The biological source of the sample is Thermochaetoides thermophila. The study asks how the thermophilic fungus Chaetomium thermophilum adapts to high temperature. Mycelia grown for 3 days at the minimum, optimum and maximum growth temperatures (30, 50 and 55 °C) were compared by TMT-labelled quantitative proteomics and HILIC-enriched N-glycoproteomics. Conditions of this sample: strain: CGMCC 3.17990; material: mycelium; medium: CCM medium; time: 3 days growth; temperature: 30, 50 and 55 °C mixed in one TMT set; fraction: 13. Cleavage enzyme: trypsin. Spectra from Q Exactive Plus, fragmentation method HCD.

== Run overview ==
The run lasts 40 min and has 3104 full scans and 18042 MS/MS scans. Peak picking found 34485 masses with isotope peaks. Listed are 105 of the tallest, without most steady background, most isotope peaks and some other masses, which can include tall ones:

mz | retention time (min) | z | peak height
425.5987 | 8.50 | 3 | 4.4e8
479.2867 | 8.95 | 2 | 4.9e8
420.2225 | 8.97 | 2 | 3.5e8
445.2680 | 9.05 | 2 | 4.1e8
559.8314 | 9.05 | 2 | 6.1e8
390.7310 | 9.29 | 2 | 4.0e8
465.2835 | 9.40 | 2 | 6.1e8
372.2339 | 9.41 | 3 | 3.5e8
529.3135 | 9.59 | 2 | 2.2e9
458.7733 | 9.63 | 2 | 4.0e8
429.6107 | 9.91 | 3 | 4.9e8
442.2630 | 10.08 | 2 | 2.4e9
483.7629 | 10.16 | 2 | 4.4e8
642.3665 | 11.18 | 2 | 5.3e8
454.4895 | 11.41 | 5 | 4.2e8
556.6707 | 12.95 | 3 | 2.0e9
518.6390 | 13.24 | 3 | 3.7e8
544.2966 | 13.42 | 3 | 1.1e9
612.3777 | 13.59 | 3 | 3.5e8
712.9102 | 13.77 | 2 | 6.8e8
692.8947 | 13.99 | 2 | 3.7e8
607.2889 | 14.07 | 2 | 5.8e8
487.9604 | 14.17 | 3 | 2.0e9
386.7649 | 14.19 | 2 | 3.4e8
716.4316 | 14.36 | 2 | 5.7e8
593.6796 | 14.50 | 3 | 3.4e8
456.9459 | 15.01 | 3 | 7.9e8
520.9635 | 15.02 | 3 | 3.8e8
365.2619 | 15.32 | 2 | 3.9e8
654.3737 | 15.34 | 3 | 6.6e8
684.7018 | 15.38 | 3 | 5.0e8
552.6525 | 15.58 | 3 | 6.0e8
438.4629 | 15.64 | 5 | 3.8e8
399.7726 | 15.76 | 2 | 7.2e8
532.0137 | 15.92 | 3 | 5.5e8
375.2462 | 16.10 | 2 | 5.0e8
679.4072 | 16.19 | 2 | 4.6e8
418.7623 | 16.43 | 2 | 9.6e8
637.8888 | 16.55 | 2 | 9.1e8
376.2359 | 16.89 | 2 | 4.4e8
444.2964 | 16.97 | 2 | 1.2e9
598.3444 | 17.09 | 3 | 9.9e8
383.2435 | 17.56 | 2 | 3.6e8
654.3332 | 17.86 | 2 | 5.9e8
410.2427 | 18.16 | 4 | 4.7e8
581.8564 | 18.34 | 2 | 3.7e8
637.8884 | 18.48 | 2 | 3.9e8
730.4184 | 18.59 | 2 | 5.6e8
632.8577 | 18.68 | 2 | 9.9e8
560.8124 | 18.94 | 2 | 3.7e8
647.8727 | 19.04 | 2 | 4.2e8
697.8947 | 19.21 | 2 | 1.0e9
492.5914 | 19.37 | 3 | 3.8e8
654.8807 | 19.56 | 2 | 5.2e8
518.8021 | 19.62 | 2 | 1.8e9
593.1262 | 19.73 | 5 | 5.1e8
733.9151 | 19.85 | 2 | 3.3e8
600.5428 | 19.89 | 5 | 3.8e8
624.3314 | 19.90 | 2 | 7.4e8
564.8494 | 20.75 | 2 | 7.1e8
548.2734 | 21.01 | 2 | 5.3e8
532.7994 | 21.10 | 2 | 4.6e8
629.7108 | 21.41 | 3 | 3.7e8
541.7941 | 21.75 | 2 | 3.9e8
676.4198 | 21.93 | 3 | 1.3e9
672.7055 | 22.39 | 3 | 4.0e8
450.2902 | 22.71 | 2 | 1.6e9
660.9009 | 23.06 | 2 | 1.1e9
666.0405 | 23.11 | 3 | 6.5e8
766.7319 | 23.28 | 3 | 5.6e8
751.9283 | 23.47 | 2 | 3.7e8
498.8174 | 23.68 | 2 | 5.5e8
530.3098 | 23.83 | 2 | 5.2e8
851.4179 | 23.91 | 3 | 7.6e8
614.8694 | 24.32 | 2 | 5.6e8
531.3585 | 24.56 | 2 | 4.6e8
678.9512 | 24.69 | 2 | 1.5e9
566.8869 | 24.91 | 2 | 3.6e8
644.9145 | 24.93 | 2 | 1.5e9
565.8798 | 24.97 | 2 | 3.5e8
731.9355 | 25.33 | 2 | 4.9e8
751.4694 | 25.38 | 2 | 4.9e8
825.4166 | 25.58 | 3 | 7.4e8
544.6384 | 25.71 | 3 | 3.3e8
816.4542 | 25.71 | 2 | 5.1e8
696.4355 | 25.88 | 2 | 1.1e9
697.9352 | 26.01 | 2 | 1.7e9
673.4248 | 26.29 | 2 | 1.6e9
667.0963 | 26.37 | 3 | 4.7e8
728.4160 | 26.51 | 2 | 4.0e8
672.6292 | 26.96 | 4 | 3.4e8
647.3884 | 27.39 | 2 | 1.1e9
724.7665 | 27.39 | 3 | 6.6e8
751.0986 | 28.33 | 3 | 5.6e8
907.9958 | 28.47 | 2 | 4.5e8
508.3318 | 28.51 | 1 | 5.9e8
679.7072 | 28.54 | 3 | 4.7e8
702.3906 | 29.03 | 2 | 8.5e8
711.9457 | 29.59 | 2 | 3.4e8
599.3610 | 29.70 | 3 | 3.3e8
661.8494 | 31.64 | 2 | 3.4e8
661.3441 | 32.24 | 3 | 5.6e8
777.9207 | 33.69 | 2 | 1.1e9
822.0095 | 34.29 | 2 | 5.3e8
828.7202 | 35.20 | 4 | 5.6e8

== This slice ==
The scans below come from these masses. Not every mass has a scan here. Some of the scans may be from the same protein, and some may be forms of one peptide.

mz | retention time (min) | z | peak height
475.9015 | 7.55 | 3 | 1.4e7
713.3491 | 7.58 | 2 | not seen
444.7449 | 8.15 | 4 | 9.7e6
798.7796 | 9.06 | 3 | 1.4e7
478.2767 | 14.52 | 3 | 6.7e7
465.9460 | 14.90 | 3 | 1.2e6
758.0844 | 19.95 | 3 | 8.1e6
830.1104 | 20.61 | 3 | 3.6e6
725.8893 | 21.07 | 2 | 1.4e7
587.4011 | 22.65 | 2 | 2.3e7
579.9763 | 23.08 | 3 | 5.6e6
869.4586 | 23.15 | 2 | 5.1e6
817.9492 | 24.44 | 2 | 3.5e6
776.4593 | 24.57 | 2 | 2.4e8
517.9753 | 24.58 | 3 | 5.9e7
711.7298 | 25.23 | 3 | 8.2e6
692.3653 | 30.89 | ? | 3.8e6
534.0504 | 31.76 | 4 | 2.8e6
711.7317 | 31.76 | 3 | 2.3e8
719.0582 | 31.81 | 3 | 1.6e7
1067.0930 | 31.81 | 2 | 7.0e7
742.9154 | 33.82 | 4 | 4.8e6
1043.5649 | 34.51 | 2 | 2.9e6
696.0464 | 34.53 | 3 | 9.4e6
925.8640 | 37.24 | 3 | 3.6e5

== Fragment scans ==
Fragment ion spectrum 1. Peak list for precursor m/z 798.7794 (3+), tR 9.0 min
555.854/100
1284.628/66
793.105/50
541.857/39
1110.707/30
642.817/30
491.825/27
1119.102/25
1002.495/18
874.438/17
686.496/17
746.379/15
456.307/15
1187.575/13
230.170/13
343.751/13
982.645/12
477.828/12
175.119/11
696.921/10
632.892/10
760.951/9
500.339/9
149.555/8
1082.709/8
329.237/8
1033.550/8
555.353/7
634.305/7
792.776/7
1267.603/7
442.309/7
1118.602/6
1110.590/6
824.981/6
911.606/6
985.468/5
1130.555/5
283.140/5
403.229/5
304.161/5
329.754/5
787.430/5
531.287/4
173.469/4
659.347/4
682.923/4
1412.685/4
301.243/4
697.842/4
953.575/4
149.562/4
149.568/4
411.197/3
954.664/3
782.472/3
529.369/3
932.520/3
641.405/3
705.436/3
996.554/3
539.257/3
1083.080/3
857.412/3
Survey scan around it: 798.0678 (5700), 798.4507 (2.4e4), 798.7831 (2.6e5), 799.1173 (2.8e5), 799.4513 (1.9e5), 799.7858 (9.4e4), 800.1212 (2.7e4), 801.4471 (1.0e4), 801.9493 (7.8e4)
Marked peaks: 175.119 = y1 +R, 304.161 = y2 +E, 403.229 = y3 +V, 531.287 = y4 +Q, 659.347 = y5 +Q, 746.379 = y6 +S, 874.438 = y7 +Q, 1002.495 = y8 +Q, 1130.555 = y9 +Q, 1187.575 = y10 +G, 1284.628 = y11 +P, 642.817 = y11^2+, 1412.685 = y12 +Q, 1033.550 = y16^2+, 329.237 = b1 +(tmt)-V, 686.496 = b2 +K(tmt), 343.751 = b2^2+, 911.606 = b4 +PQ, 456.307 = b4^2+, 982.645 = b5 +A, 491.825 = b5^2+, 1110.707 = b6 +Q, 555.854 = b6^2+, 632.892 = b8^2+ +PG, 696.921 = b9^2+ +Q, 760.951 = b10^2+ +Q, 824.981 = b11^2+ +Q, 932.520 = b13^2+ +SQ, 996.554 = b14^2+ +Q, 857.412 = y7-NH3, 985.468 = y8-NH3, 1267.603 = y11-NH3, 634.305 = y11-NH3^2+, 697.842 = y12-H2O^2+, 301.243 = a1, 1082.709 = a6, 792.776 = prec-H2O^3+, 793.105 = prec-NH3^3+, 283.140 = internal-QPG, 411.197 = internal-QPGQ, 539.257 = internal-PGQQQ, 230.170 = intact tag
Rank 1: (tmt)-VK(tmt)PQAQPGQQQSQQVER (0.99)
From: D-arabinitol dehydrogenase-like protein (CTHT_0013330, G0S1E7, Chaetomium thermophilum)

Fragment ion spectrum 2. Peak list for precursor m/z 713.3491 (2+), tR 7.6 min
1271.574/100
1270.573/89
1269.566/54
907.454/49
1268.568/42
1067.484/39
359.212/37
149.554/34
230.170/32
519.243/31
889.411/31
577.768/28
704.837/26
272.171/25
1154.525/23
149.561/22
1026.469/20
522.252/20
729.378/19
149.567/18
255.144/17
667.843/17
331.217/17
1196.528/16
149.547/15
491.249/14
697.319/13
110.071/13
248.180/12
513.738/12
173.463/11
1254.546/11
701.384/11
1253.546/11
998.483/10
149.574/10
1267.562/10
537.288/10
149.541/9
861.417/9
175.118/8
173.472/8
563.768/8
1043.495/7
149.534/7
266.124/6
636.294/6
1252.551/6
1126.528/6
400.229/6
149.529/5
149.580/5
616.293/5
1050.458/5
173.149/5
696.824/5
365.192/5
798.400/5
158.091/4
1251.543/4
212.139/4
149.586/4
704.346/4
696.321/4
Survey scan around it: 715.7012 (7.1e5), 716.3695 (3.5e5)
Marked peaks: 175.118 = y1 +R, 272.171 = y2 +P, 400.229 = y3 +Q, 537.288 = y4 +H, 697.319 = y5 +C(cam), 907.454 = y7 +PI, 1067.484 = y8 +C(cam), 359.212 = b1 +(tmt)-E, 519.243 = b2 +C(cam), 616.293 = b3 +P, 729.378 = b4 +I, 889.411 = b5 +C(cam), 1026.469 = b6 +H, 513.738 = b6^2+, 1154.525 = b7 +Q, 577.768 = b7^2+, 158.091 = y1-NH3, 255.144 = y2-NH3, 1050.458 = y8-NH3, 331.217 = a1, 491.249 = a2, 701.384 = a4, 861.417 = a5, 1126.528 = a7, 704.346 = prec-H2O^2+, 704.837 = prec-NH3^2+, 266.124 = internal-HQ, 636.294 = internal-PIC(cam)HQ, 110.071 = imm(H), 230.170 = intact tag
Rank 1: (tmt)-EC(cam)PIC(cam)HQPR (0.99)
From: Phosphatidylserine decarboxylase proenzyme 2 (PSD2, G0SDP0, Chaetomium thermophilum)

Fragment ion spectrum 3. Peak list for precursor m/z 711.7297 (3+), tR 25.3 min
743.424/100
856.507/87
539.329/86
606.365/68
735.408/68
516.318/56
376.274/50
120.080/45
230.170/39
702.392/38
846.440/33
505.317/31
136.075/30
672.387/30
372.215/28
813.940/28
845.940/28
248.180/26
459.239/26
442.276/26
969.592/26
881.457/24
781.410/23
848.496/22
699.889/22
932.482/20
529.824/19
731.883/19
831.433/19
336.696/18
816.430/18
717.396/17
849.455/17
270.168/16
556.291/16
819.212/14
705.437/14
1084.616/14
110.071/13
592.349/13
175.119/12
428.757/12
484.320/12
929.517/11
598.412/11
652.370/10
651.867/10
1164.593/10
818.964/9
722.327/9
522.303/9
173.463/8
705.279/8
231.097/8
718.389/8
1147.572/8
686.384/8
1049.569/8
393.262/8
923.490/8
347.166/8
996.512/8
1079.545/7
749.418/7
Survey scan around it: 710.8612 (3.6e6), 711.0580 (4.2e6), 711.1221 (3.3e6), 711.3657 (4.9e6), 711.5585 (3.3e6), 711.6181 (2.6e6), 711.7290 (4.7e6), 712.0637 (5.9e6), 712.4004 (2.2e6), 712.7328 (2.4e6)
Marked peaks: 376.274 = y1 +K(tmt), 505.317 = y2 +E, 606.365 = y3 +T, 735.408 = y4 +E, 848.496 = y5 +L, 1049.569 = y7 +SN, 1164.593 = y8 +N(deam), 672.387 = b4, 743.424 = b5 +A, 856.507 = b6 +L, 969.592 = b7 +I, 1084.616 = b8 +N(deam), 717.396 = y4-H2O, 1147.572 = y8-NH3, 230.170 = intact tag
Rank 1: (tmt)-VNTQALIN(deam)SNLETEK(tmt) (0.98)
From: PH domain-containing protein (CTHT_0043960, G0S8Z2, Chaetomium thermophilum)

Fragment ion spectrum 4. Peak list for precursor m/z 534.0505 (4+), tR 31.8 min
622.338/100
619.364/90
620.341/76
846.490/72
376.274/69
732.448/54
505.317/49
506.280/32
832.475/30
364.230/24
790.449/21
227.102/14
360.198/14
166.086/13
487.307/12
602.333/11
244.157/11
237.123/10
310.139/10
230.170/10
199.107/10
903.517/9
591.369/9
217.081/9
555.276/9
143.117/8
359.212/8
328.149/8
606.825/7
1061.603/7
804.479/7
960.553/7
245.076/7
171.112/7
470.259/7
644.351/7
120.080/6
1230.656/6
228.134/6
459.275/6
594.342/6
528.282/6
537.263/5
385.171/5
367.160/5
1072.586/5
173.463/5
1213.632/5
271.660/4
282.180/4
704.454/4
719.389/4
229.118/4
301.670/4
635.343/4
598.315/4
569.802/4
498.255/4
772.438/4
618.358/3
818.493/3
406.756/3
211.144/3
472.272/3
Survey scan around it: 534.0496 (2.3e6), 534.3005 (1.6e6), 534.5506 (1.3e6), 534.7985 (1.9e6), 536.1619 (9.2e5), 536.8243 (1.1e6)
Marked peaks: 376.274 = y1 +K(tmt), 505.317 = y2 +E, 620.341 = y3 +D, 790.449 = y5 +GL, 960.553 = y7 +GL, 1061.603 = y8 +T, 644.351 = y10^2+ +PE, 359.212 = b1 +(tmt)-E, 506.280 = b2 +F, 619.364 = b3 +L, 732.448 = b4 +I, 846.490 = b5 +N, 1072.586 = b7 +PE, 1230.656 = b9 +TG, 487.307 = y2-H2O, 244.157 = y2-H2O^2+, 602.333 = y3-H2O, 301.670 = y3-H2O^2+, 772.438 = y5-H2O, 472.272 = y7-NH3^2+, 635.343 = y10-H2O^2+, 1213.632 = b9-NH3, 591.369 = a3, 704.454 = a4, 818.493 = a5, 143.117 = internal-GL-CO, 171.112 = internal-GL, 199.107 = internal-PE-CO, 217.081 = internal-DE-CO, 227.102 = internal-PE, 228.134 = internal-IN, 229.118 = internal-LD, 245.076 = internal-DE, 310.139 = internal-PET-H2O, 328.149 = internal-PET, 385.171 = internal-PETG, 498.255 = internal-PETGL, 555.276 = internal-PETGLG, 120.080 = imm(F), 230.170 = intact tag
Rank 1: (tmt)-EFLINPETGLGLDEK(tmt) (0.99)
From: SUI1 domain-containing protein (CTHT_0011990, G0S115, Chaetomium thermophilum)

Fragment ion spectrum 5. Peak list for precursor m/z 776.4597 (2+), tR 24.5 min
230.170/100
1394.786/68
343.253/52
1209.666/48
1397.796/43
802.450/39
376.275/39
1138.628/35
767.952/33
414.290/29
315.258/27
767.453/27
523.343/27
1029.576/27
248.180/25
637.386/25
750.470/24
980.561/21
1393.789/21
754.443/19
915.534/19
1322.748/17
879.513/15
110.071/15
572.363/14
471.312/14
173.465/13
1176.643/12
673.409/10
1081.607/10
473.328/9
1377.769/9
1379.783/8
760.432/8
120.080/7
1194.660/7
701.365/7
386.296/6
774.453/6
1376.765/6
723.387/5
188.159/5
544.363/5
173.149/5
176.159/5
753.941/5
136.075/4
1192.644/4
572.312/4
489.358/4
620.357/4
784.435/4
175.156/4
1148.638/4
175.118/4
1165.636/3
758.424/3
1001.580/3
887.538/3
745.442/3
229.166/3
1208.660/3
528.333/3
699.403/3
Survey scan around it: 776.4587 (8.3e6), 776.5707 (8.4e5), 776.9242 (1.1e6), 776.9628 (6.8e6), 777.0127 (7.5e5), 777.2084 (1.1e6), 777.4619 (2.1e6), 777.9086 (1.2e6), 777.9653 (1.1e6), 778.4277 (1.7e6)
Marked peaks: 376.275 = y1 +K(tmt), 523.343 = y2 +F, 637.386 = y3 +N, 750.470 = y4 +L, 879.513 = y5 +E, 980.561 = y6 +T, 1081.607 = y7 +T, 1138.628 = y8 +G, 1209.666 = y9 +A, 343.253 = b1 +(tmt)-L, 414.290 = b2 +A, 471.312 = b3 +G, 572.363 = b4 +T, 673.409 = b5 +T, 802.450 = b6 +E, 915.534 = b7 +L, 1029.576 = b8 +N, 1176.643 = b9 +F, 620.357 = y3-NH3, 1192.644 = y9-NH3, 784.435 = b6-H2O, 315.258 = a1, 386.296 = a2, 544.363 = a4, 774.453 = a6, 887.538 = a7, 1001.580 = a8, 767.453 = prec-H2O^2+, 767.952 = prec-NH3^2+, 120.080 = imm(F), 230.170 = intact tag
Rank 1: (tmt)-LAGTTELNFK(tmt) (0.99)
From: PH domain-containing protein (CTHT_0043960, G0S8Z2, Chaetomium thermophilum)

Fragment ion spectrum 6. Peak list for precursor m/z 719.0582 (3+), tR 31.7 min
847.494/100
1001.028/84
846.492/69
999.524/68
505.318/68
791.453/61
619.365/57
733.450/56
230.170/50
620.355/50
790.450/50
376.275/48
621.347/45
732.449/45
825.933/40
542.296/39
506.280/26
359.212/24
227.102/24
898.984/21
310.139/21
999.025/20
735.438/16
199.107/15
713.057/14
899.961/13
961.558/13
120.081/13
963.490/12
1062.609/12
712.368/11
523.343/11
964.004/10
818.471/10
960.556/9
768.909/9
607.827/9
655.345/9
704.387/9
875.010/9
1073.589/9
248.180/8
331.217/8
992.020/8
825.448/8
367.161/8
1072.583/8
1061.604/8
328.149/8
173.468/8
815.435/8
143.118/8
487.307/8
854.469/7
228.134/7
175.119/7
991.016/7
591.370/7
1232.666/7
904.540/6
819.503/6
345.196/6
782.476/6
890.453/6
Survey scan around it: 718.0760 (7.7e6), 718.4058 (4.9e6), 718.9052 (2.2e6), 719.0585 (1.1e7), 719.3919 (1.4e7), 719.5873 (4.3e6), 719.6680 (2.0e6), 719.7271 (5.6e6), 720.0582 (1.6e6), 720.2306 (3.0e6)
Against scan 4, this peptide measures about 21.98 Da heavier. The peaks in common include that scan's b3, b4, b5, y1, y2, y5, y7 and y8. Moved by the same mass, divided by the ion's charge: that scan's y10^2+ to 655.345.
Marked peaks: 376.275 = y1 +K(tmt), 505.318 = y2 +E, 790.450 = y5 +GLD, 960.556 = y7 +GL, 1061.604 = y8 +T, 655.345 = y10^2+ +PE(na), 712.368 = y11^2+ +N, 768.909 = y12^2+ +I, 825.448 = y13^2+ +L, 898.984 = y14^2+ +F, 359.212 = b1 +(tmt)-E, 506.280 = b2 +F, 619.365 = b3 +L, 732.449 = b4 +I, 846.492 = b5 +N, 487.307 = y2-H2O, 331.217 = a1, 591.370 = a3, 713.057 = prec-H2O^3+, 228.134 = internal-GLG, 120.081 = imm(F), 230.170 = intact tag
Rank 1: (tmt)-EFLINPETGLGLDEK(tmt) + a sodium ion in place of a proton (+21.982 Da) (site open) (0.90)
From: SUI1 domain-containing protein (CTHT_0011990, G0S115, Chaetomium thermophilum)

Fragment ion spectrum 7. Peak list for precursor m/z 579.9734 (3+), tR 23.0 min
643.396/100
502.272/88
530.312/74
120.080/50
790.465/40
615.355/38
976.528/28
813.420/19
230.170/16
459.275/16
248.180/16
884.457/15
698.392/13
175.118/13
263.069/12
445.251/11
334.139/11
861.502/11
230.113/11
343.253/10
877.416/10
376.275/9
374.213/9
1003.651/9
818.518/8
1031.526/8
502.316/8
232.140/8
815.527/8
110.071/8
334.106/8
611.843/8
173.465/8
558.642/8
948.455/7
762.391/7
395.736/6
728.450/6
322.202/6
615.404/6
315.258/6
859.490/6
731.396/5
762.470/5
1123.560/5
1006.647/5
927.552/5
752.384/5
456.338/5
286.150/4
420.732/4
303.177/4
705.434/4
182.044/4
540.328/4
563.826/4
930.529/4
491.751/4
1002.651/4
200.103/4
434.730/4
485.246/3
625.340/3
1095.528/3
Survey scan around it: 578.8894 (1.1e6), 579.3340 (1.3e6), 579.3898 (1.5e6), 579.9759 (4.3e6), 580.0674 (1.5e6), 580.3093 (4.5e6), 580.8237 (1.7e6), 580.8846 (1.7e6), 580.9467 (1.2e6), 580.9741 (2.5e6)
Marked peaks: 175.118 = y1 +R, 303.177 = y2 +Q, 374.213 = y3 +A, 445.251 = y4 +A, 502.272 = y5 +G, 615.355 = y6 +L, 762.391 = y7 +M(ox), 877.416 = y8 +D, 948.455 = y9 +A, 1095.528 = y10 +F, 459.275 = b2 +(tmt)-TQ, 530.312 = b3 +A, 643.396 = b4 +L, 790.465 = b5 +F, 861.502 = b6 +A, 976.528 = b7 +D, 1123.560 = b8 +M(ox), 286.150 = y2-NH3, 485.246 = y5-NH3, 698.392 = y7-CH4SO, 813.420 = y8-CH4SO, 884.457 = y9-CH4SO, 1031.526 = y10-CH4SO, 502.316 = a3, 615.404 = a4, 762.470 = a5, 558.642 = prec-CH4SO^3+, 200.103 = internal-QA, 263.069 = internal-DM(ox), 334.106 = internal-ADM(ox), 334.139 = internal-FAD, 120.080 = imm(F), 230.170 = intact tag
Rank 1: (tmt)-TQALFADM(ox)LGAAQR (0.99)
From: PH domain-containing protein (CTHT_0043960, G0S8Z2, Chaetomium thermophilum)

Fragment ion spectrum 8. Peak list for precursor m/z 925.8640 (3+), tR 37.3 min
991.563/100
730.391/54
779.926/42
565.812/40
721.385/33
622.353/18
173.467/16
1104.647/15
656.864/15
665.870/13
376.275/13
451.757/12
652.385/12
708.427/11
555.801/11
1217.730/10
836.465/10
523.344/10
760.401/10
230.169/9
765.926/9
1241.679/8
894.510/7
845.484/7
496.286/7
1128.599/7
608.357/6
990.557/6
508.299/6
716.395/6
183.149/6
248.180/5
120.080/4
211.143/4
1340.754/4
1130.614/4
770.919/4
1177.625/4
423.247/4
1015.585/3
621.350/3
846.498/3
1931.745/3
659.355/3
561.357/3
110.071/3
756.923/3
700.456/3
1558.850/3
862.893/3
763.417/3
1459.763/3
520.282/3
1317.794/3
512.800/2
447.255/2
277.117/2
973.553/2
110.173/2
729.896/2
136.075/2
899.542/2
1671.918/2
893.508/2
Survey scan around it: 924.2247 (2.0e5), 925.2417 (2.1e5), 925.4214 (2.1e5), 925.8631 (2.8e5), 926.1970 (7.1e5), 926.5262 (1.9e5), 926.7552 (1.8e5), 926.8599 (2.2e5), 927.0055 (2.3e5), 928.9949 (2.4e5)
Marked peaks: 376.275 = y1 +K(tmt), 523.344 = y2 +F, 652.385 = y3 +E, 894.510 = y5 +LE, 991.563 = y6 +P, 496.286 = y6^2+, 1104.647 = y7 +L, 1217.730 = y8 +L, 561.357 = b3 +(tmt)-FIA, 708.427 = b4 +F, 845.484 = b5 +H, 423.247 = b5^2+, 451.757 = b6^2+ +G, 1015.585 = b7 +L, 508.299 = b7^2+, 1130.614 = b8 +D, 565.812 = b8^2+, 622.353 = b9^2+ +L, 665.870 = b10^2+ +S, 1459.763 = b11 +E, 730.391 = b11^2+, 1558.850 = b12 +V, 779.926 = b12^2+, 1671.918 = b13 +L, 836.465 = b13^2+, 763.417 = y4-H2O, 973.553 = y6-H2O, 656.864 = b10-H2O^2+, 721.385 = b11-H2O^2+, 770.919 = b12-H2O^2+, 183.149 = internal-LP-CO, 211.143 = internal-LP, 277.117 = internal-EF, 110.071 = imm(H), 120.080 = imm(F), 230.169 = intact tag
Rank 1: (tmt)-FIAFHGLDLSEVLLPLEEFK(tmt) (0.99)
From: Phosphatidylserine decarboxylase proenzyme 2 (PSD2, G0SDP0, Chaetomium thermophilum)

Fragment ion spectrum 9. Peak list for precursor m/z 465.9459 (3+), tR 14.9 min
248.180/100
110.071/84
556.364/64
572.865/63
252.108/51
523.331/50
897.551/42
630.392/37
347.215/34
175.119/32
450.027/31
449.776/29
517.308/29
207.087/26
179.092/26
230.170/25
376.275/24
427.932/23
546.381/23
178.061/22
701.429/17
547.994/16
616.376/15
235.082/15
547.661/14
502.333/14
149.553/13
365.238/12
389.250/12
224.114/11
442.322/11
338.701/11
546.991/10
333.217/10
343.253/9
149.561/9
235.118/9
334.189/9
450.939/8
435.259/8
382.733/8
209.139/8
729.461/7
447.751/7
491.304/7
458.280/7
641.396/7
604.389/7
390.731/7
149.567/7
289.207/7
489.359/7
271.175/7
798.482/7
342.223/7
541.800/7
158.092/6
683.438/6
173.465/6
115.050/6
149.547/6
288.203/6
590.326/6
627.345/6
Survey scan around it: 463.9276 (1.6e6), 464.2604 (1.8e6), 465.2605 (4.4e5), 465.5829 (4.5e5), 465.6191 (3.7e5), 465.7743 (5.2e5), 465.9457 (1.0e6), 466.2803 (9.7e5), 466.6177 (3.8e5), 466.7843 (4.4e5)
Marked peaks: 175.119 = y1 +R, 288.203 = y2 +L, 389.250 = y3 +T, 502.333 = y4 +L, 616.376 = y5 +N, 729.461 = y6 +L, 365.238 = y6^2+, 458.280 = y8^2+ +VS, 334.189 = b4^2+, 390.731 = b5^2+ +L, 447.751 = b6^2+ +N, 158.092 = y1-NH3, 271.175 = y2-NH3, 798.482 = y7-H2O, 897.551 = y8-H2O, 110.071 = imm(H), 230.170 = intact tag
Rank 1: (tmt)-GH(cam)VSLNLTLR (0.70)
From: Isocitrate dehydrogenase [NAD] subunit 2, mitochondrial (CTHT_0033640, G0S5U4, Chaetomium thermophilum), if the peptide is right

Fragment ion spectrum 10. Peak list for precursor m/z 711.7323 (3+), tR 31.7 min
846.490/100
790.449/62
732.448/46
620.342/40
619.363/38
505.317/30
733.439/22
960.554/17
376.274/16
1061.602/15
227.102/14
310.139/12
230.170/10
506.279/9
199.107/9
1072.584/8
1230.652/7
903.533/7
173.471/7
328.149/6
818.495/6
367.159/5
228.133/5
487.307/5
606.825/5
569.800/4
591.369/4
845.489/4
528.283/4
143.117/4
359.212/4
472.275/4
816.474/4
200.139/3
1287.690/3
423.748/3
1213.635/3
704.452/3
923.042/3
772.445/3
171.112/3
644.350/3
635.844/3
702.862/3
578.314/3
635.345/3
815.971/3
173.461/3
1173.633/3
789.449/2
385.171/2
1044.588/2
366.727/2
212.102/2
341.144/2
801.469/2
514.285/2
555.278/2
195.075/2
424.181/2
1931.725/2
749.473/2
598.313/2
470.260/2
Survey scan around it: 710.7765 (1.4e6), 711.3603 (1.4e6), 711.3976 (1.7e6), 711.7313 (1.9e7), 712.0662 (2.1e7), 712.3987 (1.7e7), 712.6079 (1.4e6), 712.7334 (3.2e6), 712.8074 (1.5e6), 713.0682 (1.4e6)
The same neutral mass as scan 4, in a different charge state and at about the same time. Recurring here: that scan's b9, y1, y2, y3, y5, y7, y8 and y10^2+.
Marked peaks: 376.274 = y1 +K(tmt), 505.317 = y2 +E, 620.342 = y3 +D, 790.449 = y5 +GL, 903.533 = y6 +L, 960.554 = y7 +G, 1061.602 = y8 +T, 1287.690 = y10 +PE, 644.350 = y10^2+, 359.212 = b1 +(tmt)-E, 506.279 = b2 +F, 619.363 = b3 +L, 732.448 = b4 +I, 846.490 = b5 +N, 1072.584 = b7 +PE, 1173.633 = b8 +T, 1230.652 = b9 +G, 487.307 = y2-H2O, 772.445 = y5-H2O, 635.345 = y10-H2O^2+, 635.844 = y10-NH3^2+, 1213.635 = b9-NH3, 591.369 = a3, 704.452 = a4, 818.495 = a5, 1044.588 = a7, 143.117 = internal-GL-CO, 171.112 = internal-GL, 199.107 = internal-PE-CO, 200.139 = internal-IN-CO, 212.102 = internal-NP, 227.102 = internal-PE, 228.133 = internal-IN, 310.139 = internal-PET-H2O, 328.149 = internal-PET, 341.144 = internal-NPE, 385.171 = internal-PETG, 555.278 = internal-PETGLG, 230.170 = intact tag
Rank 1: (tmt)-EFLINPETGLGLDEK(tmt) (0.99)
From: SUI1 domain-containing protein (CTHT_0011990, G0S115, Chaetomium thermophilum)

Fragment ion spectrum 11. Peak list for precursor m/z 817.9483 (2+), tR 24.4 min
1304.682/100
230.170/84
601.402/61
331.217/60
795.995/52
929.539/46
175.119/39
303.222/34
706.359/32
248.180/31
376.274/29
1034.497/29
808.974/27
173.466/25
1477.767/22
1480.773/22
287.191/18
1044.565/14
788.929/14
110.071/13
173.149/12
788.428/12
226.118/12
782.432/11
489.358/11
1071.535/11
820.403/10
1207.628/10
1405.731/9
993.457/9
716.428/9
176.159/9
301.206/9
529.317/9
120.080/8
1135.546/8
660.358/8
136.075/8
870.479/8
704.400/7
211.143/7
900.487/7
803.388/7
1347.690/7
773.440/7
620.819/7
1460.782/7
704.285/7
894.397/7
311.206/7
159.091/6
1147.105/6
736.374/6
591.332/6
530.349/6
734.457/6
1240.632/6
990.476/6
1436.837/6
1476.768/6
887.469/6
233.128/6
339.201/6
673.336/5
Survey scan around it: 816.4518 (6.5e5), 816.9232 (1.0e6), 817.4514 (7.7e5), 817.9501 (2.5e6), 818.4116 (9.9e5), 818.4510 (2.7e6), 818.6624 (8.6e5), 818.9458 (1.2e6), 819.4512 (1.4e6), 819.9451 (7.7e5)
Marked peaks: 175.119 = y1 +R, 601.402 = y5, 716.428 = y6 +D, 929.539 = y8 +NV, 1044.565 = y9 +D, 1207.628 = y10 +Y, 1304.682 = y11 +P, 331.217 = b1 +(tmt)-T, 591.332 = b3 +PY, 706.359 = b4 +D, 820.403 = b5 +N, 1034.497 = b7 +VD, 1135.546 = b8 +T, 1347.690 = b10 +VL, 1460.782 = b11 +I, 303.222 = a1, 704.285 = internal-PYDNVD, 136.075 = imm(Y), 230.170 = intact tag
Rank 1: (tmt)-TPYDNVDTVLIR (0.99)
From: Isocitrate dehydrogenase [NAD] subunit 2, mitochondrial (CTHT_0033640, G0S5U4, Chaetomium thermophilum)

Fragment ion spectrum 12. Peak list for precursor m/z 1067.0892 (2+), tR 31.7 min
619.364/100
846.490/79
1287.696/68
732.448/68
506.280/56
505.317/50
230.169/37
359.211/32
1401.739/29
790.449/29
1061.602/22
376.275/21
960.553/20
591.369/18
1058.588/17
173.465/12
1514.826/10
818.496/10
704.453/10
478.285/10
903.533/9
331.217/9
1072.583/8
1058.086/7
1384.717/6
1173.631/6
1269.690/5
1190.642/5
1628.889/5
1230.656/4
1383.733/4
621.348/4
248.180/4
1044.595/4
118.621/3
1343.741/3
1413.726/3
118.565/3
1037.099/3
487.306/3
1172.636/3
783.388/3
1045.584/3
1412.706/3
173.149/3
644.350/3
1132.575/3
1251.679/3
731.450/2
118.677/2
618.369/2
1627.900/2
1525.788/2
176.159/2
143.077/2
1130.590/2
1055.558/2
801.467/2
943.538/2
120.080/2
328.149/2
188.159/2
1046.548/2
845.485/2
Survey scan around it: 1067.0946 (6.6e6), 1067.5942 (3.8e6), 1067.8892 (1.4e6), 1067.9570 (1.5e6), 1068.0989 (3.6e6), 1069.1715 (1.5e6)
The same neutral mass as scan 4, at another charge and at about the same time. The peaks in common include that scan's b7, b9, y1, y2, y5, y7, y8 and y10^2+.
Marked peaks: 376.275 = y1 +K(tmt), 505.317 = y2 +E, 790.449 = y5 +GLD, 903.533 = y6 +L, 960.553 = y7 +G, 1061.602 = y8 +T, 1190.642 = y9 +E, 1287.696 = y10 +P, 644.350 = y10^2+, 1401.739 = y11 +N, 1514.826 = y12 +I, 1627.900 = y13 +L, 359.211 = b1 +(tmt)-E, 506.280 = b2 +F, 619.364 = b3 +L, 732.448 = b4 +I, 846.490 = b5 +N, 943.538 = b6 +P, 1072.583 = b7 +E, 1173.631 = b8 +T, 1230.656 = b9 +G, 1343.741 = b10 +L, 487.306 = y2-H2O, 1172.636 = y9-H2O, 1269.690 = y10-H2O, 1384.717 = y11-NH3, 1055.558 = b7-NH3, 1383.733 = b11-NH3, 331.217 = a1, 478.285 = a2, 591.369 = a3, 704.453 = a4, 818.496 = a5, 1044.595 = a7, 1058.086 = prec-H2O^2+, 1058.588 = prec-NH3^2+, 328.149 = internal-PET, 120.080 = imm(F), 230.169 = intact tag
Rank 1: (tmt)-EFLINPETGLGLDEK(tmt) (0.99)
From: SUI1 domain-containing protein (CTHT_0011990, G0S115, Chaetomium thermophilum)

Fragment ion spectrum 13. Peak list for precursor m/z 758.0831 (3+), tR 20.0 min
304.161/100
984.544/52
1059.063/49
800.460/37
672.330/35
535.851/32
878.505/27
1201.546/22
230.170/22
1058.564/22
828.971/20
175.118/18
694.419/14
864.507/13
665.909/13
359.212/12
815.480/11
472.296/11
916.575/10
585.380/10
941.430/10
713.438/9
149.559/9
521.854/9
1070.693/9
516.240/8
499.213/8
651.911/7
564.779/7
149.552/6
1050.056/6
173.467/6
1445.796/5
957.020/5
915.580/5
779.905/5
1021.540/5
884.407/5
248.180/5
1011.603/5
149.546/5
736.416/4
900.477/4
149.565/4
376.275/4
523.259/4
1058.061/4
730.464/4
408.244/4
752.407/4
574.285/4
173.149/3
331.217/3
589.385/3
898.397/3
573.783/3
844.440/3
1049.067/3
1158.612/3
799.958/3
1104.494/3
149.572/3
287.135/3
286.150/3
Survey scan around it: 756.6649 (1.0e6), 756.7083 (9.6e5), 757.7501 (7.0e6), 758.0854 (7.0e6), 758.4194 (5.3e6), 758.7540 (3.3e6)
Marked peaks: 175.118 = y1 +R, 304.161 = y2 +E, 516.240 = y4 +PD, 672.330 = y6 +GV, 884.407 = y8 +PD, 941.430 = y9 +G, 1104.494 = y10 +Y, 1201.546 = y11 +P, 779.905 = y12^2+ +K(tmt), 900.477 = y14^2+ +LQ, 957.020 = y15^2+ +L, 359.212 = b1 +(tmt)-E, 472.296 = b2 +L, 585.380 = b3 +L, 713.438 = b4 +Q, 1070.693 = b5 +K(tmt), 535.851 = b5^2+, 665.909 = b7^2+ +PY, 694.419 = b8^2+ +G, 800.460 = b10^2+ +PD, 828.971 = b11^2+ +G, 878.505 = b12^2+ +V, 984.544 = b14^2+ +PD, 1049.067 = b15^2+ +E, 286.150 = y2-H2O, 287.135 = y2-NH3, 499.213 = y4-NH3, 331.217 = a1, 230.170 = intact tag
Rank 1: (tmt)-ELLQK(tmt)PYGPDGVPDER via the M+1 peak (0.99)
From: Hemerythrin-like domain-containing protein (CTHT_0020880, G0S3G0, Chaetomium thermophilum)

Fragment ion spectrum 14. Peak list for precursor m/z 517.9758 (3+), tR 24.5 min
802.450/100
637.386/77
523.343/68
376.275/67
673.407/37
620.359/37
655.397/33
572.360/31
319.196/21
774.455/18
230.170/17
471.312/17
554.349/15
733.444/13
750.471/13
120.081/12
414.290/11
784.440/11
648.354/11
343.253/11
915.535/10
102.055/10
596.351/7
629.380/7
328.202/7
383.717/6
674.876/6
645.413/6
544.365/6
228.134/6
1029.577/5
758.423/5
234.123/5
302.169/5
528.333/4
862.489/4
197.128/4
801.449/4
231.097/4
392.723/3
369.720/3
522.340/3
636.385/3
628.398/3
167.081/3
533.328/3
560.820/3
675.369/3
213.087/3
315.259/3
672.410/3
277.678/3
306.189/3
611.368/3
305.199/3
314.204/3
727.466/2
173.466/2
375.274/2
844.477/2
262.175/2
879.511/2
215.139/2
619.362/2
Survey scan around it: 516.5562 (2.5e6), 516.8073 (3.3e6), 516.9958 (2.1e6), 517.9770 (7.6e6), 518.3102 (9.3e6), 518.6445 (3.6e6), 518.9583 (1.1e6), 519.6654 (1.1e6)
The same neutral mass as scan 5, in a different charge state and at about the same time. Shared peaks include scan 5's b6, b7, b8, y1, y2, y3, y4 and y5.
Marked peaks: 376.275 = y1 +K(tmt), 523.343 = y2 +F, 262.175 = y2^2+, 637.386 = y3 +N, 319.196 = y3^2+, 750.471 = y4 +L, 879.511 = y5 +E, 343.253 = b1 +(tmt)-L, 414.290 = b2 +A, 471.312 = b3 +G, 572.360 = b4 +T, 673.407 = b5 +T, 802.450 = b6 +E, 915.535 = b7 +L, 1029.577 = b8 +N, 620.359 = y3-NH3, 733.444 = y4-NH3, 862.489 = y5-NH3, 554.349 = b4-H2O, 655.397 = b5-H2O, 784.440 = b6-H2O, 315.259 = a1, 544.365 = a4, 645.413 = a5, 774.455 = a6, 213.087 = internal-TE-H2O, 228.134 = internal-LN, 231.097 = internal-TE, 102.055 = imm(E), 120.081 = imm(F), 230.170 = intact tag
Rank 1: (tmt)-LAGTTELNFK(tmt) (0.99)
From: PH domain-containing protein (CTHT_0043960, G0S8Z2, Chaetomium thermophilum)

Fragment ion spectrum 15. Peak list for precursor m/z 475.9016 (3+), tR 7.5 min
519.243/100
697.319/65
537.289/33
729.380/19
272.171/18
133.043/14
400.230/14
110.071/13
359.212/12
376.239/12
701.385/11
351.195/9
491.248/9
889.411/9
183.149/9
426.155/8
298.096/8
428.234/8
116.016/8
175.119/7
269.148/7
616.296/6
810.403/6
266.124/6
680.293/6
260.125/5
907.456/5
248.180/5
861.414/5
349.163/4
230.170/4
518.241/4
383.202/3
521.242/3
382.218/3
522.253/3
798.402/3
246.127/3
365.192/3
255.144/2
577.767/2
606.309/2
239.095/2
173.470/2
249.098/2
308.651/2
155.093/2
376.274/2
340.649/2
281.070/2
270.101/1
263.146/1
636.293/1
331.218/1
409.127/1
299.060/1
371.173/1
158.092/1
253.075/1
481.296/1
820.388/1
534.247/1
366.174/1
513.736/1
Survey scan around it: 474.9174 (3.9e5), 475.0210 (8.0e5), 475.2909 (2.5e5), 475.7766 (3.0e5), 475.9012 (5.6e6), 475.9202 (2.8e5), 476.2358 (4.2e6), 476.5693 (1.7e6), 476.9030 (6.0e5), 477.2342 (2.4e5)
The same neutral mass as scan 2, in a different charge state and at about the same time. Recurring here: scan 2's b6^2+, b7^2+, y1, y2, y3, y4, y5 and y7.
Marked peaks: 175.119 = y1 +R, 272.171 = y2 +P, 400.230 = y3 +Q, 537.289 = y4 +H, 269.148 = y4^2+, 697.319 = y5 +C(cam), 349.163 = y5^2+, 810.403 = y6 +I, 907.456 = y7 +P, 534.247 = y8^2+ +C(cam), 359.212 = b1 +(tmt)-E, 519.243 = b2 +C(cam), 616.296 = b3 +P, 729.380 = b4 +I, 889.411 = b5 +C(cam), 513.736 = b6^2+ +H, 577.767 = b7^2+ +Q, 158.092 = y1-NH3, 255.144 = y2-NH3, 382.218 = y3-H2O, 383.202 = y3-NH3, 680.293 = y5-NH3, 340.649 = y5-NH3^2+, 331.218 = a1, 491.248 = a2, 701.385 = a4, 861.414 = a5, 266.124 = internal-HQ, 270.101 = internal-C(cam)H-CO, 298.096 = internal-C(cam)H, 371.173 = internal-C(cam)PI, 426.155 = internal-C(cam)HQ, 636.293 = internal-PIC(cam)HQ, 110.071 = imm(H), 133.043 = imm(C(cam)), 230.170 = intact tag
Rank 1: (tmt)-EC(cam)PIC(cam)HQPR (0.99)
From: Phosphatidylserine decarboxylase proenzyme 2 (PSD2, G0SDP0, Chaetomium thermophilum)

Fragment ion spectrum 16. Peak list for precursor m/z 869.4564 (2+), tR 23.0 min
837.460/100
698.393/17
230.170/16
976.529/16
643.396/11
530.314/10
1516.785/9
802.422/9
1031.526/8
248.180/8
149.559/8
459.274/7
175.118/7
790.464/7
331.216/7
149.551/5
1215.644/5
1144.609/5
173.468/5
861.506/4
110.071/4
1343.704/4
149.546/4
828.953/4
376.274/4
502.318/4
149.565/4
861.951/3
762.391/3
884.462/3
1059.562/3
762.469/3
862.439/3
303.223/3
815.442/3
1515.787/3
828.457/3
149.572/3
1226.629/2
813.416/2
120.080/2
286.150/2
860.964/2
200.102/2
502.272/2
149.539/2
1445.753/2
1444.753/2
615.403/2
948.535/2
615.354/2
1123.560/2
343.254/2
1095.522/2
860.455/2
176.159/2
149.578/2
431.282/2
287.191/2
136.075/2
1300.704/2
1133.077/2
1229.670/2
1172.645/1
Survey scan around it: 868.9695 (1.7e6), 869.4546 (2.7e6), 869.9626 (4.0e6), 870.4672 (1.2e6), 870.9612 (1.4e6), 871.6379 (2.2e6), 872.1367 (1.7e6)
The same neutral mass as scan 7, at another charge and at about the same time. The peaks in common include that scan's b6, b7, b8, y1, y5, y6, y7 and y10.
Marked peaks: 175.118 = y1 +R, 502.272 = y5, 615.354 = y6 +L, 762.391 = y7 +M(ox), 1095.522 = y10 +FAD, 331.216 = b1 +(tmt)-T, 459.274 = b2 +Q, 530.314 = b3 +A, 643.396 = b4 +L, 790.464 = b5 +F, 861.506 = b6 +A, 976.529 = b7 +D, 1123.560 = b8 +M(ox), 286.150 = y2-NH3, 698.393 = y7-CH4SO, 813.416 = y8-CH4SO, 884.462 = y9-CH4SO, 1031.526 = y10-CH4SO, 1144.609 = y11-CH4SO, 1215.644 = y12-CH4SO, 1343.704 = y13-CH4SO, 1059.562 = b8-CH4SO, 1172.645 = b9-CH4SO, 1229.670 = b10-CH4SO, 1300.704 = b11-CH4SO, 303.223 = a1, 431.282 = a2, 502.318 = a3, 615.403 = a4, 762.469 = a5, 948.535 = a7, 837.460 = prec-CH4SO^2+, 860.455 = prec-H2O^2+, 200.102 = internal-GAA, 120.080 = imm(F), 230.170 = intact tag, 860.964 = prec-H2O^2+ iso1
Rank 1: (tmt)-TQALFADM(ox)LGAAQR (0.99)
From: PH domain-containing protein (CTHT_0043960, G0S8Z2, Chaetomium thermophilum)

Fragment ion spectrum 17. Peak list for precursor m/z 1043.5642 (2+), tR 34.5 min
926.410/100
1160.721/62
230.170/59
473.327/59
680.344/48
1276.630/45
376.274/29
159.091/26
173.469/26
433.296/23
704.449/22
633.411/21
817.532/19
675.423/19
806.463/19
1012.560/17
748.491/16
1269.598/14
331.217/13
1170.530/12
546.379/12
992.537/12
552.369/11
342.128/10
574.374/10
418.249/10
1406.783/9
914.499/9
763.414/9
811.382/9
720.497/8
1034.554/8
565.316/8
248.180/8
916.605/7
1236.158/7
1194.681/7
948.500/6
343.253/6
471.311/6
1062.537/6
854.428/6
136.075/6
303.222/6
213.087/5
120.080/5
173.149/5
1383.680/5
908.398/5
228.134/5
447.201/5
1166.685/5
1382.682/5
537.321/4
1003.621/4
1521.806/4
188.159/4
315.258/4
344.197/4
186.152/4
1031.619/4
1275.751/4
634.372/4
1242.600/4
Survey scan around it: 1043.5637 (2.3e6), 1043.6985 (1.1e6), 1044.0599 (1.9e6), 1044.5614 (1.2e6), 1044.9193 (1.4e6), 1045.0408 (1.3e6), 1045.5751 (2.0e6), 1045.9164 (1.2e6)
Marked peaks: 376.274 = y1 +K(tmt), 433.296 = y2 +G, 546.379 = y3 +L, 633.411 = y4 +S, 704.449 = y5 +A, 817.532 = y6 +I, 916.605 = y7 +V, 1160.721 = y9 +PF, 1275.751 = y10 +D, 1406.783 = y11 +M, 1521.806 = y12 +D, 331.217 = b1 +(tmt)-T, 418.249 = b2 +S, 565.316 = b3 +F, 680.344 = b4 +D, 811.382 = b5 +M, 926.410 = b6 +D, 1170.530 = b8 +PF, 1269.598 = b9 +V, 1382.682 = b10 +I, 908.398 = b6-H2O, 303.222 = a1, 537.321 = a3, 1034.554 = prec-H2O^2+, 213.087 = internal-DP, 344.197 = internal-PFV, 120.080 = imm(F), 230.170 = intact tag, 1383.680 = b10 iso1
Rank 1: (tmt)-TSFDMDPFVIASLGK(tmt) (0.99)
From: Phosphatidylserine decarboxylase proenzyme 2 (PSD2, G0SDP0, Chaetomium thermophilum)

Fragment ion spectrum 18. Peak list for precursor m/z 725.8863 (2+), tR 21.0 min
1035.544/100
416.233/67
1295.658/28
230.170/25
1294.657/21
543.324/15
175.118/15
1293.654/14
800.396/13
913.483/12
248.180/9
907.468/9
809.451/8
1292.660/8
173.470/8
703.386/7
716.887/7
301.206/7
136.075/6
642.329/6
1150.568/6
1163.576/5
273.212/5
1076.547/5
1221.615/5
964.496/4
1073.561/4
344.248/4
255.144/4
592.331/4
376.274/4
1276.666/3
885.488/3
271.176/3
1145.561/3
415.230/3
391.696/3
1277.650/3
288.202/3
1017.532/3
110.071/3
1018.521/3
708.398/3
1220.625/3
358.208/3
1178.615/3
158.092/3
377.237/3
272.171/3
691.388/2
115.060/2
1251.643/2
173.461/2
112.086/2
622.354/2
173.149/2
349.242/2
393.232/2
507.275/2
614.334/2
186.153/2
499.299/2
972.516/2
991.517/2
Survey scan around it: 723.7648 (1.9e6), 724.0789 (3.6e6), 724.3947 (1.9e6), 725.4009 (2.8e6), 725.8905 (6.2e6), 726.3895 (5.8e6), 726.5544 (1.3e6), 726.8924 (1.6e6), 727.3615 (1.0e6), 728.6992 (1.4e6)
Marked peaks: 175.118 = y1 +R, 288.202 = y2 +L, 708.398 = y6, 809.451 = y7 +T, 1035.544 = y9 +PE, 1150.568 = y10 +D, 301.206 = b1 +(tmt)-A, 416.233 = b2 +D, 642.329 = b4 +PE, 800.396 = b6 +TG, 913.483 = b7 +L, 1076.547 = b8 +Y, 1163.576 = b9 +S, 1276.666 = b10 +L, 158.092 = y1-NH3, 271.176 = y2-NH3, 358.208 = y3-NH3, 1017.532 = y9-H2O, 1018.521 = y9-NH3, 1145.561 = b9-H2O, 273.212 = a1, 614.334 = a4, 885.488 = a7, 716.887 = prec-H2O^2+, 112.086 = imm(R-NH3), 136.075 = imm(Y), 230.170 = intact tag
Rank 1: (tmt)-ADPETGLYSLR (0.99)
From: Phosphatidylserine decarboxylase proenzyme 2 (PSD2, G0SDP0, Chaetomium thermophilum)

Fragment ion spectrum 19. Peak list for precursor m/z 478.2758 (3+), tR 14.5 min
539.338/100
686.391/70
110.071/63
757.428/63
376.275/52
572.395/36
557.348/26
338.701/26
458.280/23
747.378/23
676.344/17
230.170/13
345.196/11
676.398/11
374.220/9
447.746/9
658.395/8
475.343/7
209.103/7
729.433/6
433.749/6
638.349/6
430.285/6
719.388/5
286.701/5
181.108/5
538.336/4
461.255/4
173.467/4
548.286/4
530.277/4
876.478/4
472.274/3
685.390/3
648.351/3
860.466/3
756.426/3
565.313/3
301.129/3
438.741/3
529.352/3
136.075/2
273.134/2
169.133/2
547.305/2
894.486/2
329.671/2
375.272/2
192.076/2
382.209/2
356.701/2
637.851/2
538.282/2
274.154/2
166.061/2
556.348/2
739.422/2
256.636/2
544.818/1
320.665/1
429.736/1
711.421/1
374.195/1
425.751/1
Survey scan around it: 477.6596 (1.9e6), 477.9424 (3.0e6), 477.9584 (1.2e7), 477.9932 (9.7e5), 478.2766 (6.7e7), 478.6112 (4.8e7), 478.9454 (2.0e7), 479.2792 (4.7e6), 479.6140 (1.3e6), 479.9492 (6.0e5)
Marked peaks: 376.275 = y1 +K(tmt), 539.338 = y2 +Y, 676.398 = y3 +H, 338.701 = y3^2+, 374.220 = y4^2+ +A, 876.478 = y5 +E, 438.741 = y5^2+, 544.818 = y7^2+ +IV, 345.196 = b1 +(tmt)-D, 458.280 = b2 +I, 557.348 = b3 +V, 686.391 = b4 +E, 757.428 = b5 +A, 894.486 = b6 +H, 447.746 = b6^2+, 429.736 = y5-H2O^2+, 739.422 = b5-H2O, 430.285 = a2, 529.352 = a3, 658.395 = a4, 729.433 = a5, 472.274 = prec-H2O^3+, 181.108 = internal-AH-CO, 209.103 = internal-AH, 273.134 = internal-HY-CO, 301.129 = internal-HY, 110.071 = imm(H), 136.075 = imm(Y), 230.170 = intact tag
Rank 1: (tmt)-DIVEAHYK(tmt) (0.99)
From: Glutamine synthetase (CTHT_0062540, G0SE59, Chaetomium thermophilum)
Probable second peptide in the scan: (tmt)-SGSSQALPVK(tmt) (3+, m/z 477.96): 461.255 = b3, 475.343 = y2, 548.286 = b4, 572.395 = y3, 676.344 = b5, 747.378 = b6, 860.466 = b7

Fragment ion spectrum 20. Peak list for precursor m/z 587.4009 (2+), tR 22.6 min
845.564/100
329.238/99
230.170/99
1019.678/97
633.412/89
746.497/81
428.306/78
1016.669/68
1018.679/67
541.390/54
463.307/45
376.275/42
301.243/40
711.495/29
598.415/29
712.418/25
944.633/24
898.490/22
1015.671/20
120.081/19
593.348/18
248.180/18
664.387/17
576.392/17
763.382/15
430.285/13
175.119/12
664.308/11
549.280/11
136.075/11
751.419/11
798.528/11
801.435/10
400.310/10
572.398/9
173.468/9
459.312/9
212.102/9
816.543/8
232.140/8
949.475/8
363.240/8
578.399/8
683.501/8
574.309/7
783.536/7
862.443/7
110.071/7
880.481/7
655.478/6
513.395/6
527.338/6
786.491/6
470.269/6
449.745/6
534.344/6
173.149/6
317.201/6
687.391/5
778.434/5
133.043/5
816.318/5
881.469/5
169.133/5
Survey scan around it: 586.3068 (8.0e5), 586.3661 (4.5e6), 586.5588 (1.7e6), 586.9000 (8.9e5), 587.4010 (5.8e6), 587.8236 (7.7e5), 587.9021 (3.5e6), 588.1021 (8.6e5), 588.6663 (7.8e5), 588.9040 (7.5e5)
Marked peaks: 376.275 = y1 +K(tmt), 463.307 = y2 +S, 576.392 = y3 +I, 633.412 = y4 +G, 746.497 = y5 +L, 845.564 = y6 +V, 329.238 = b1 +(tmt)-V, 428.306 = b2 +V, 541.390 = b3 +L, 598.415 = b4 +G, 711.495 = b5 +I, 798.528 = b6 +S, 301.243 = a1, 400.310 = a2, 513.395 = a3, 683.501 = a5, 578.399 = prec-H2O^2+, 230.170 = intact tag
Rank 1: (tmt)-VVLGISK(tmt) (0.99)
From: Kynurenine formamidase (CTHT_0015770, G0S228, Chaetomium thermophilum)

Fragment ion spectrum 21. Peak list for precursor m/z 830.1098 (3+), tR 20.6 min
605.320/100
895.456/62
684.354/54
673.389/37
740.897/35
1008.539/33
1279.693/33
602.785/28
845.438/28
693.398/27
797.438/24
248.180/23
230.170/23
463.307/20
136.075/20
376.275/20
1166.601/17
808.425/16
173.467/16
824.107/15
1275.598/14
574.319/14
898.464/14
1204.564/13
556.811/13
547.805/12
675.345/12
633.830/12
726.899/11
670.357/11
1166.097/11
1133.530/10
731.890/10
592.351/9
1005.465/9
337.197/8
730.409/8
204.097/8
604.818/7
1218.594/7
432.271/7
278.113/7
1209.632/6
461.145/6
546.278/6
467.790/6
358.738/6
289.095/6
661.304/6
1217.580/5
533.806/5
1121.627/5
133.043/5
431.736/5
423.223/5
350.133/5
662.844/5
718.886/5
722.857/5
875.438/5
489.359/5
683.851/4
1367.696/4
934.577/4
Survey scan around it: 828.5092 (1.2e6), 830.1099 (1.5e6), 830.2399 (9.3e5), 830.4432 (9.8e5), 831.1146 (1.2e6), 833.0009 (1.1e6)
Marked peaks: 376.275 = y1 +K(tmt), 463.307 = y2 +S, 592.351 = y3 +E, 693.398 = y4 +T, 808.425 = y5 +D, 895.456 = y6 +S, 1008.539 = y7 +I, 1121.627 = y8 +I, 1279.693 = y10 +GT, 358.738 = b2^2+ +(tmt)-K(tmt)E, 432.271 = b3^2+ +F, 934.577 = b4 +A, 467.790 = b4^2+, 547.805 = b5^2+ +C(cam), 1209.632 = b6 +N(deam), 605.320 = b6^2+, 633.830 = b7^2+ +G, 1367.696 = b8 +T, 684.354 = b8^2+, 740.897 = b9^2+ +I, 797.438 = b10^2+ +I, 898.464 = b12^2+ +SD, 675.345 = b8-H2O^2+, 731.890 = b9-H2O^2+, 824.107 = prec-H2O^3+, 133.043 = imm(C(cam)), 230.170 = intact tag
Rank 1: (tmt)-K(tmt)EFAC(cam)N(deam)GTIISDTESK(tmt) (0.99)
From: SUI1 domain-containing protein (CTHT_0011990, G0S115, Chaetomium thermophilum)

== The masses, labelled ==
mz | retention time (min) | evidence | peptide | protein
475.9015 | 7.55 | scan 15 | (tmt)-EC(cam)PIC(cam)HQPR | PSD2
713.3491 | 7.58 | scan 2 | (tmt)-EC(cam)PIC(cam)HQPR | PSD2
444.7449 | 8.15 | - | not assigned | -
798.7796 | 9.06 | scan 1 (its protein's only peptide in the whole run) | (tmt)-VK(tmt)PQAQPGQQQSQQVER | D-arabinitol dehydrogenase-like protein (G0S1E7) (rests on one peptide)
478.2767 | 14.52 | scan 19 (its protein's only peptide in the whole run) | (tmt)-DIVEAHYK(tmt) | Glutamine synthetase (G0SE59) (rests on one peptide)
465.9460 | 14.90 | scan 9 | (tmt)-GH(cam)VSLNLTLR (uncertain) | Isocitrate dehydrogenase [NAD] subunit 2, mitochondrial (G0S5U4), if the peptide is right
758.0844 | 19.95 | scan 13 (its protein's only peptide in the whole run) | (tmt)-ELLQK(tmt)PYGPDGVPDER via the M+1 peak | Hemerythrin-like domain-containing protein (G0S3G0) (rests on one peptide)
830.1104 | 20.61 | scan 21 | (tmt)-K(tmt)EFAC(cam)N(deam)GTIISDTESK(tmt) | SUI1 domain-containing protein (G0S115)
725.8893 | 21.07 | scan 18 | (tmt)-ADPETGLYSLR | PSD2
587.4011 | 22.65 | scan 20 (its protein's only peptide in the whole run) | (tmt)-VVLGISK(tmt) | Kynurenine formamidase (G0S228) (rests on one peptide)
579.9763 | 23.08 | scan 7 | (tmt)-TQALFADM(ox)LGAAQR | PH domain-containing protein (G0S8Z2)
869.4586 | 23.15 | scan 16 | (tmt)-TQALFADM(ox)LGAAQR | PH domain-containing protein (G0S8Z2)
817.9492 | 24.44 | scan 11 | (tmt)-TPYDNVDTVLIR | Isocitrate dehydrogenase [NAD] subunit 2, mitochondrial (G0S5U4)
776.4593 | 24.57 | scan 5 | (tmt)-LAGTTELNFK(tmt) | PH domain-containing protein (G0S8Z2)
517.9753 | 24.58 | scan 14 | (tmt)-LAGTTELNFK(tmt) | PH domain-containing protein (G0S8Z2)
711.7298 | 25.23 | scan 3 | (tmt)-VNTQALIN(deam)SNLETEK(tmt) | PH domain-containing protein (G0S8Z2)
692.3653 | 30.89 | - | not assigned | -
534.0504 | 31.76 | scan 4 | (tmt)-EFLINPETGLGLDEK(tmt) | SUI1 domain-containing protein (G0S115)
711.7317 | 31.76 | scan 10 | (tmt)-EFLINPETGLGLDEK(tmt) | SUI1 domain-containing protein (G0S115)
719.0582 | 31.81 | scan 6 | (tmt)-EFLINPETGLGLDEK(tmt) with a sodium ion in place of a proton (+21.982 Da); the site is not settled | SUI1 domain-containing protein (G0S115)
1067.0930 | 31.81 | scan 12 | (tmt)-EFLINPETGLGLDEK(tmt) | SUI1 domain-containing protein (G0S115)
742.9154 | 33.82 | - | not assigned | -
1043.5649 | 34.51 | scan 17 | (tmt)-TSFDMDPFVIASLGK(tmt) | PSD2
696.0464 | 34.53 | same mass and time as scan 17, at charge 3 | (tmt)-TSFDMDPFVIASLGK(tmt) | PSD2
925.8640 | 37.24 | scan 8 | (tmt)-FIAFHGLDLSEVLLPLEEFK(tmt) | PSD2

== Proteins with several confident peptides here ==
- Scans 2, 8, 15, 17 and 18: 4 peptides of Phosphatidylserine decarboxylase proenzyme 2 (PSD2, G0SDP0, Chaetomium thermophilum). These scans cover residues 311-325, 391-401, 680-688 and 819-838 of its 1113 residues.
- Scans 3, 5, 7, 14 and 16: 3 peptides of PH domain-containing protein (CTHT_0043960, G0S8Z2, Chaetomium thermophilum). These scans cover residues 165-179, 309-322 and 445-454 of its 550 residues.
- Scans 4, 6, 10, 12 and 21: 2 peptides of SUI1 domain-containing protein (CTHT_0011990, G0S115, Chaetomium thermophilum). These scans cover residues 67-82 and 100-114 of its 121 residues.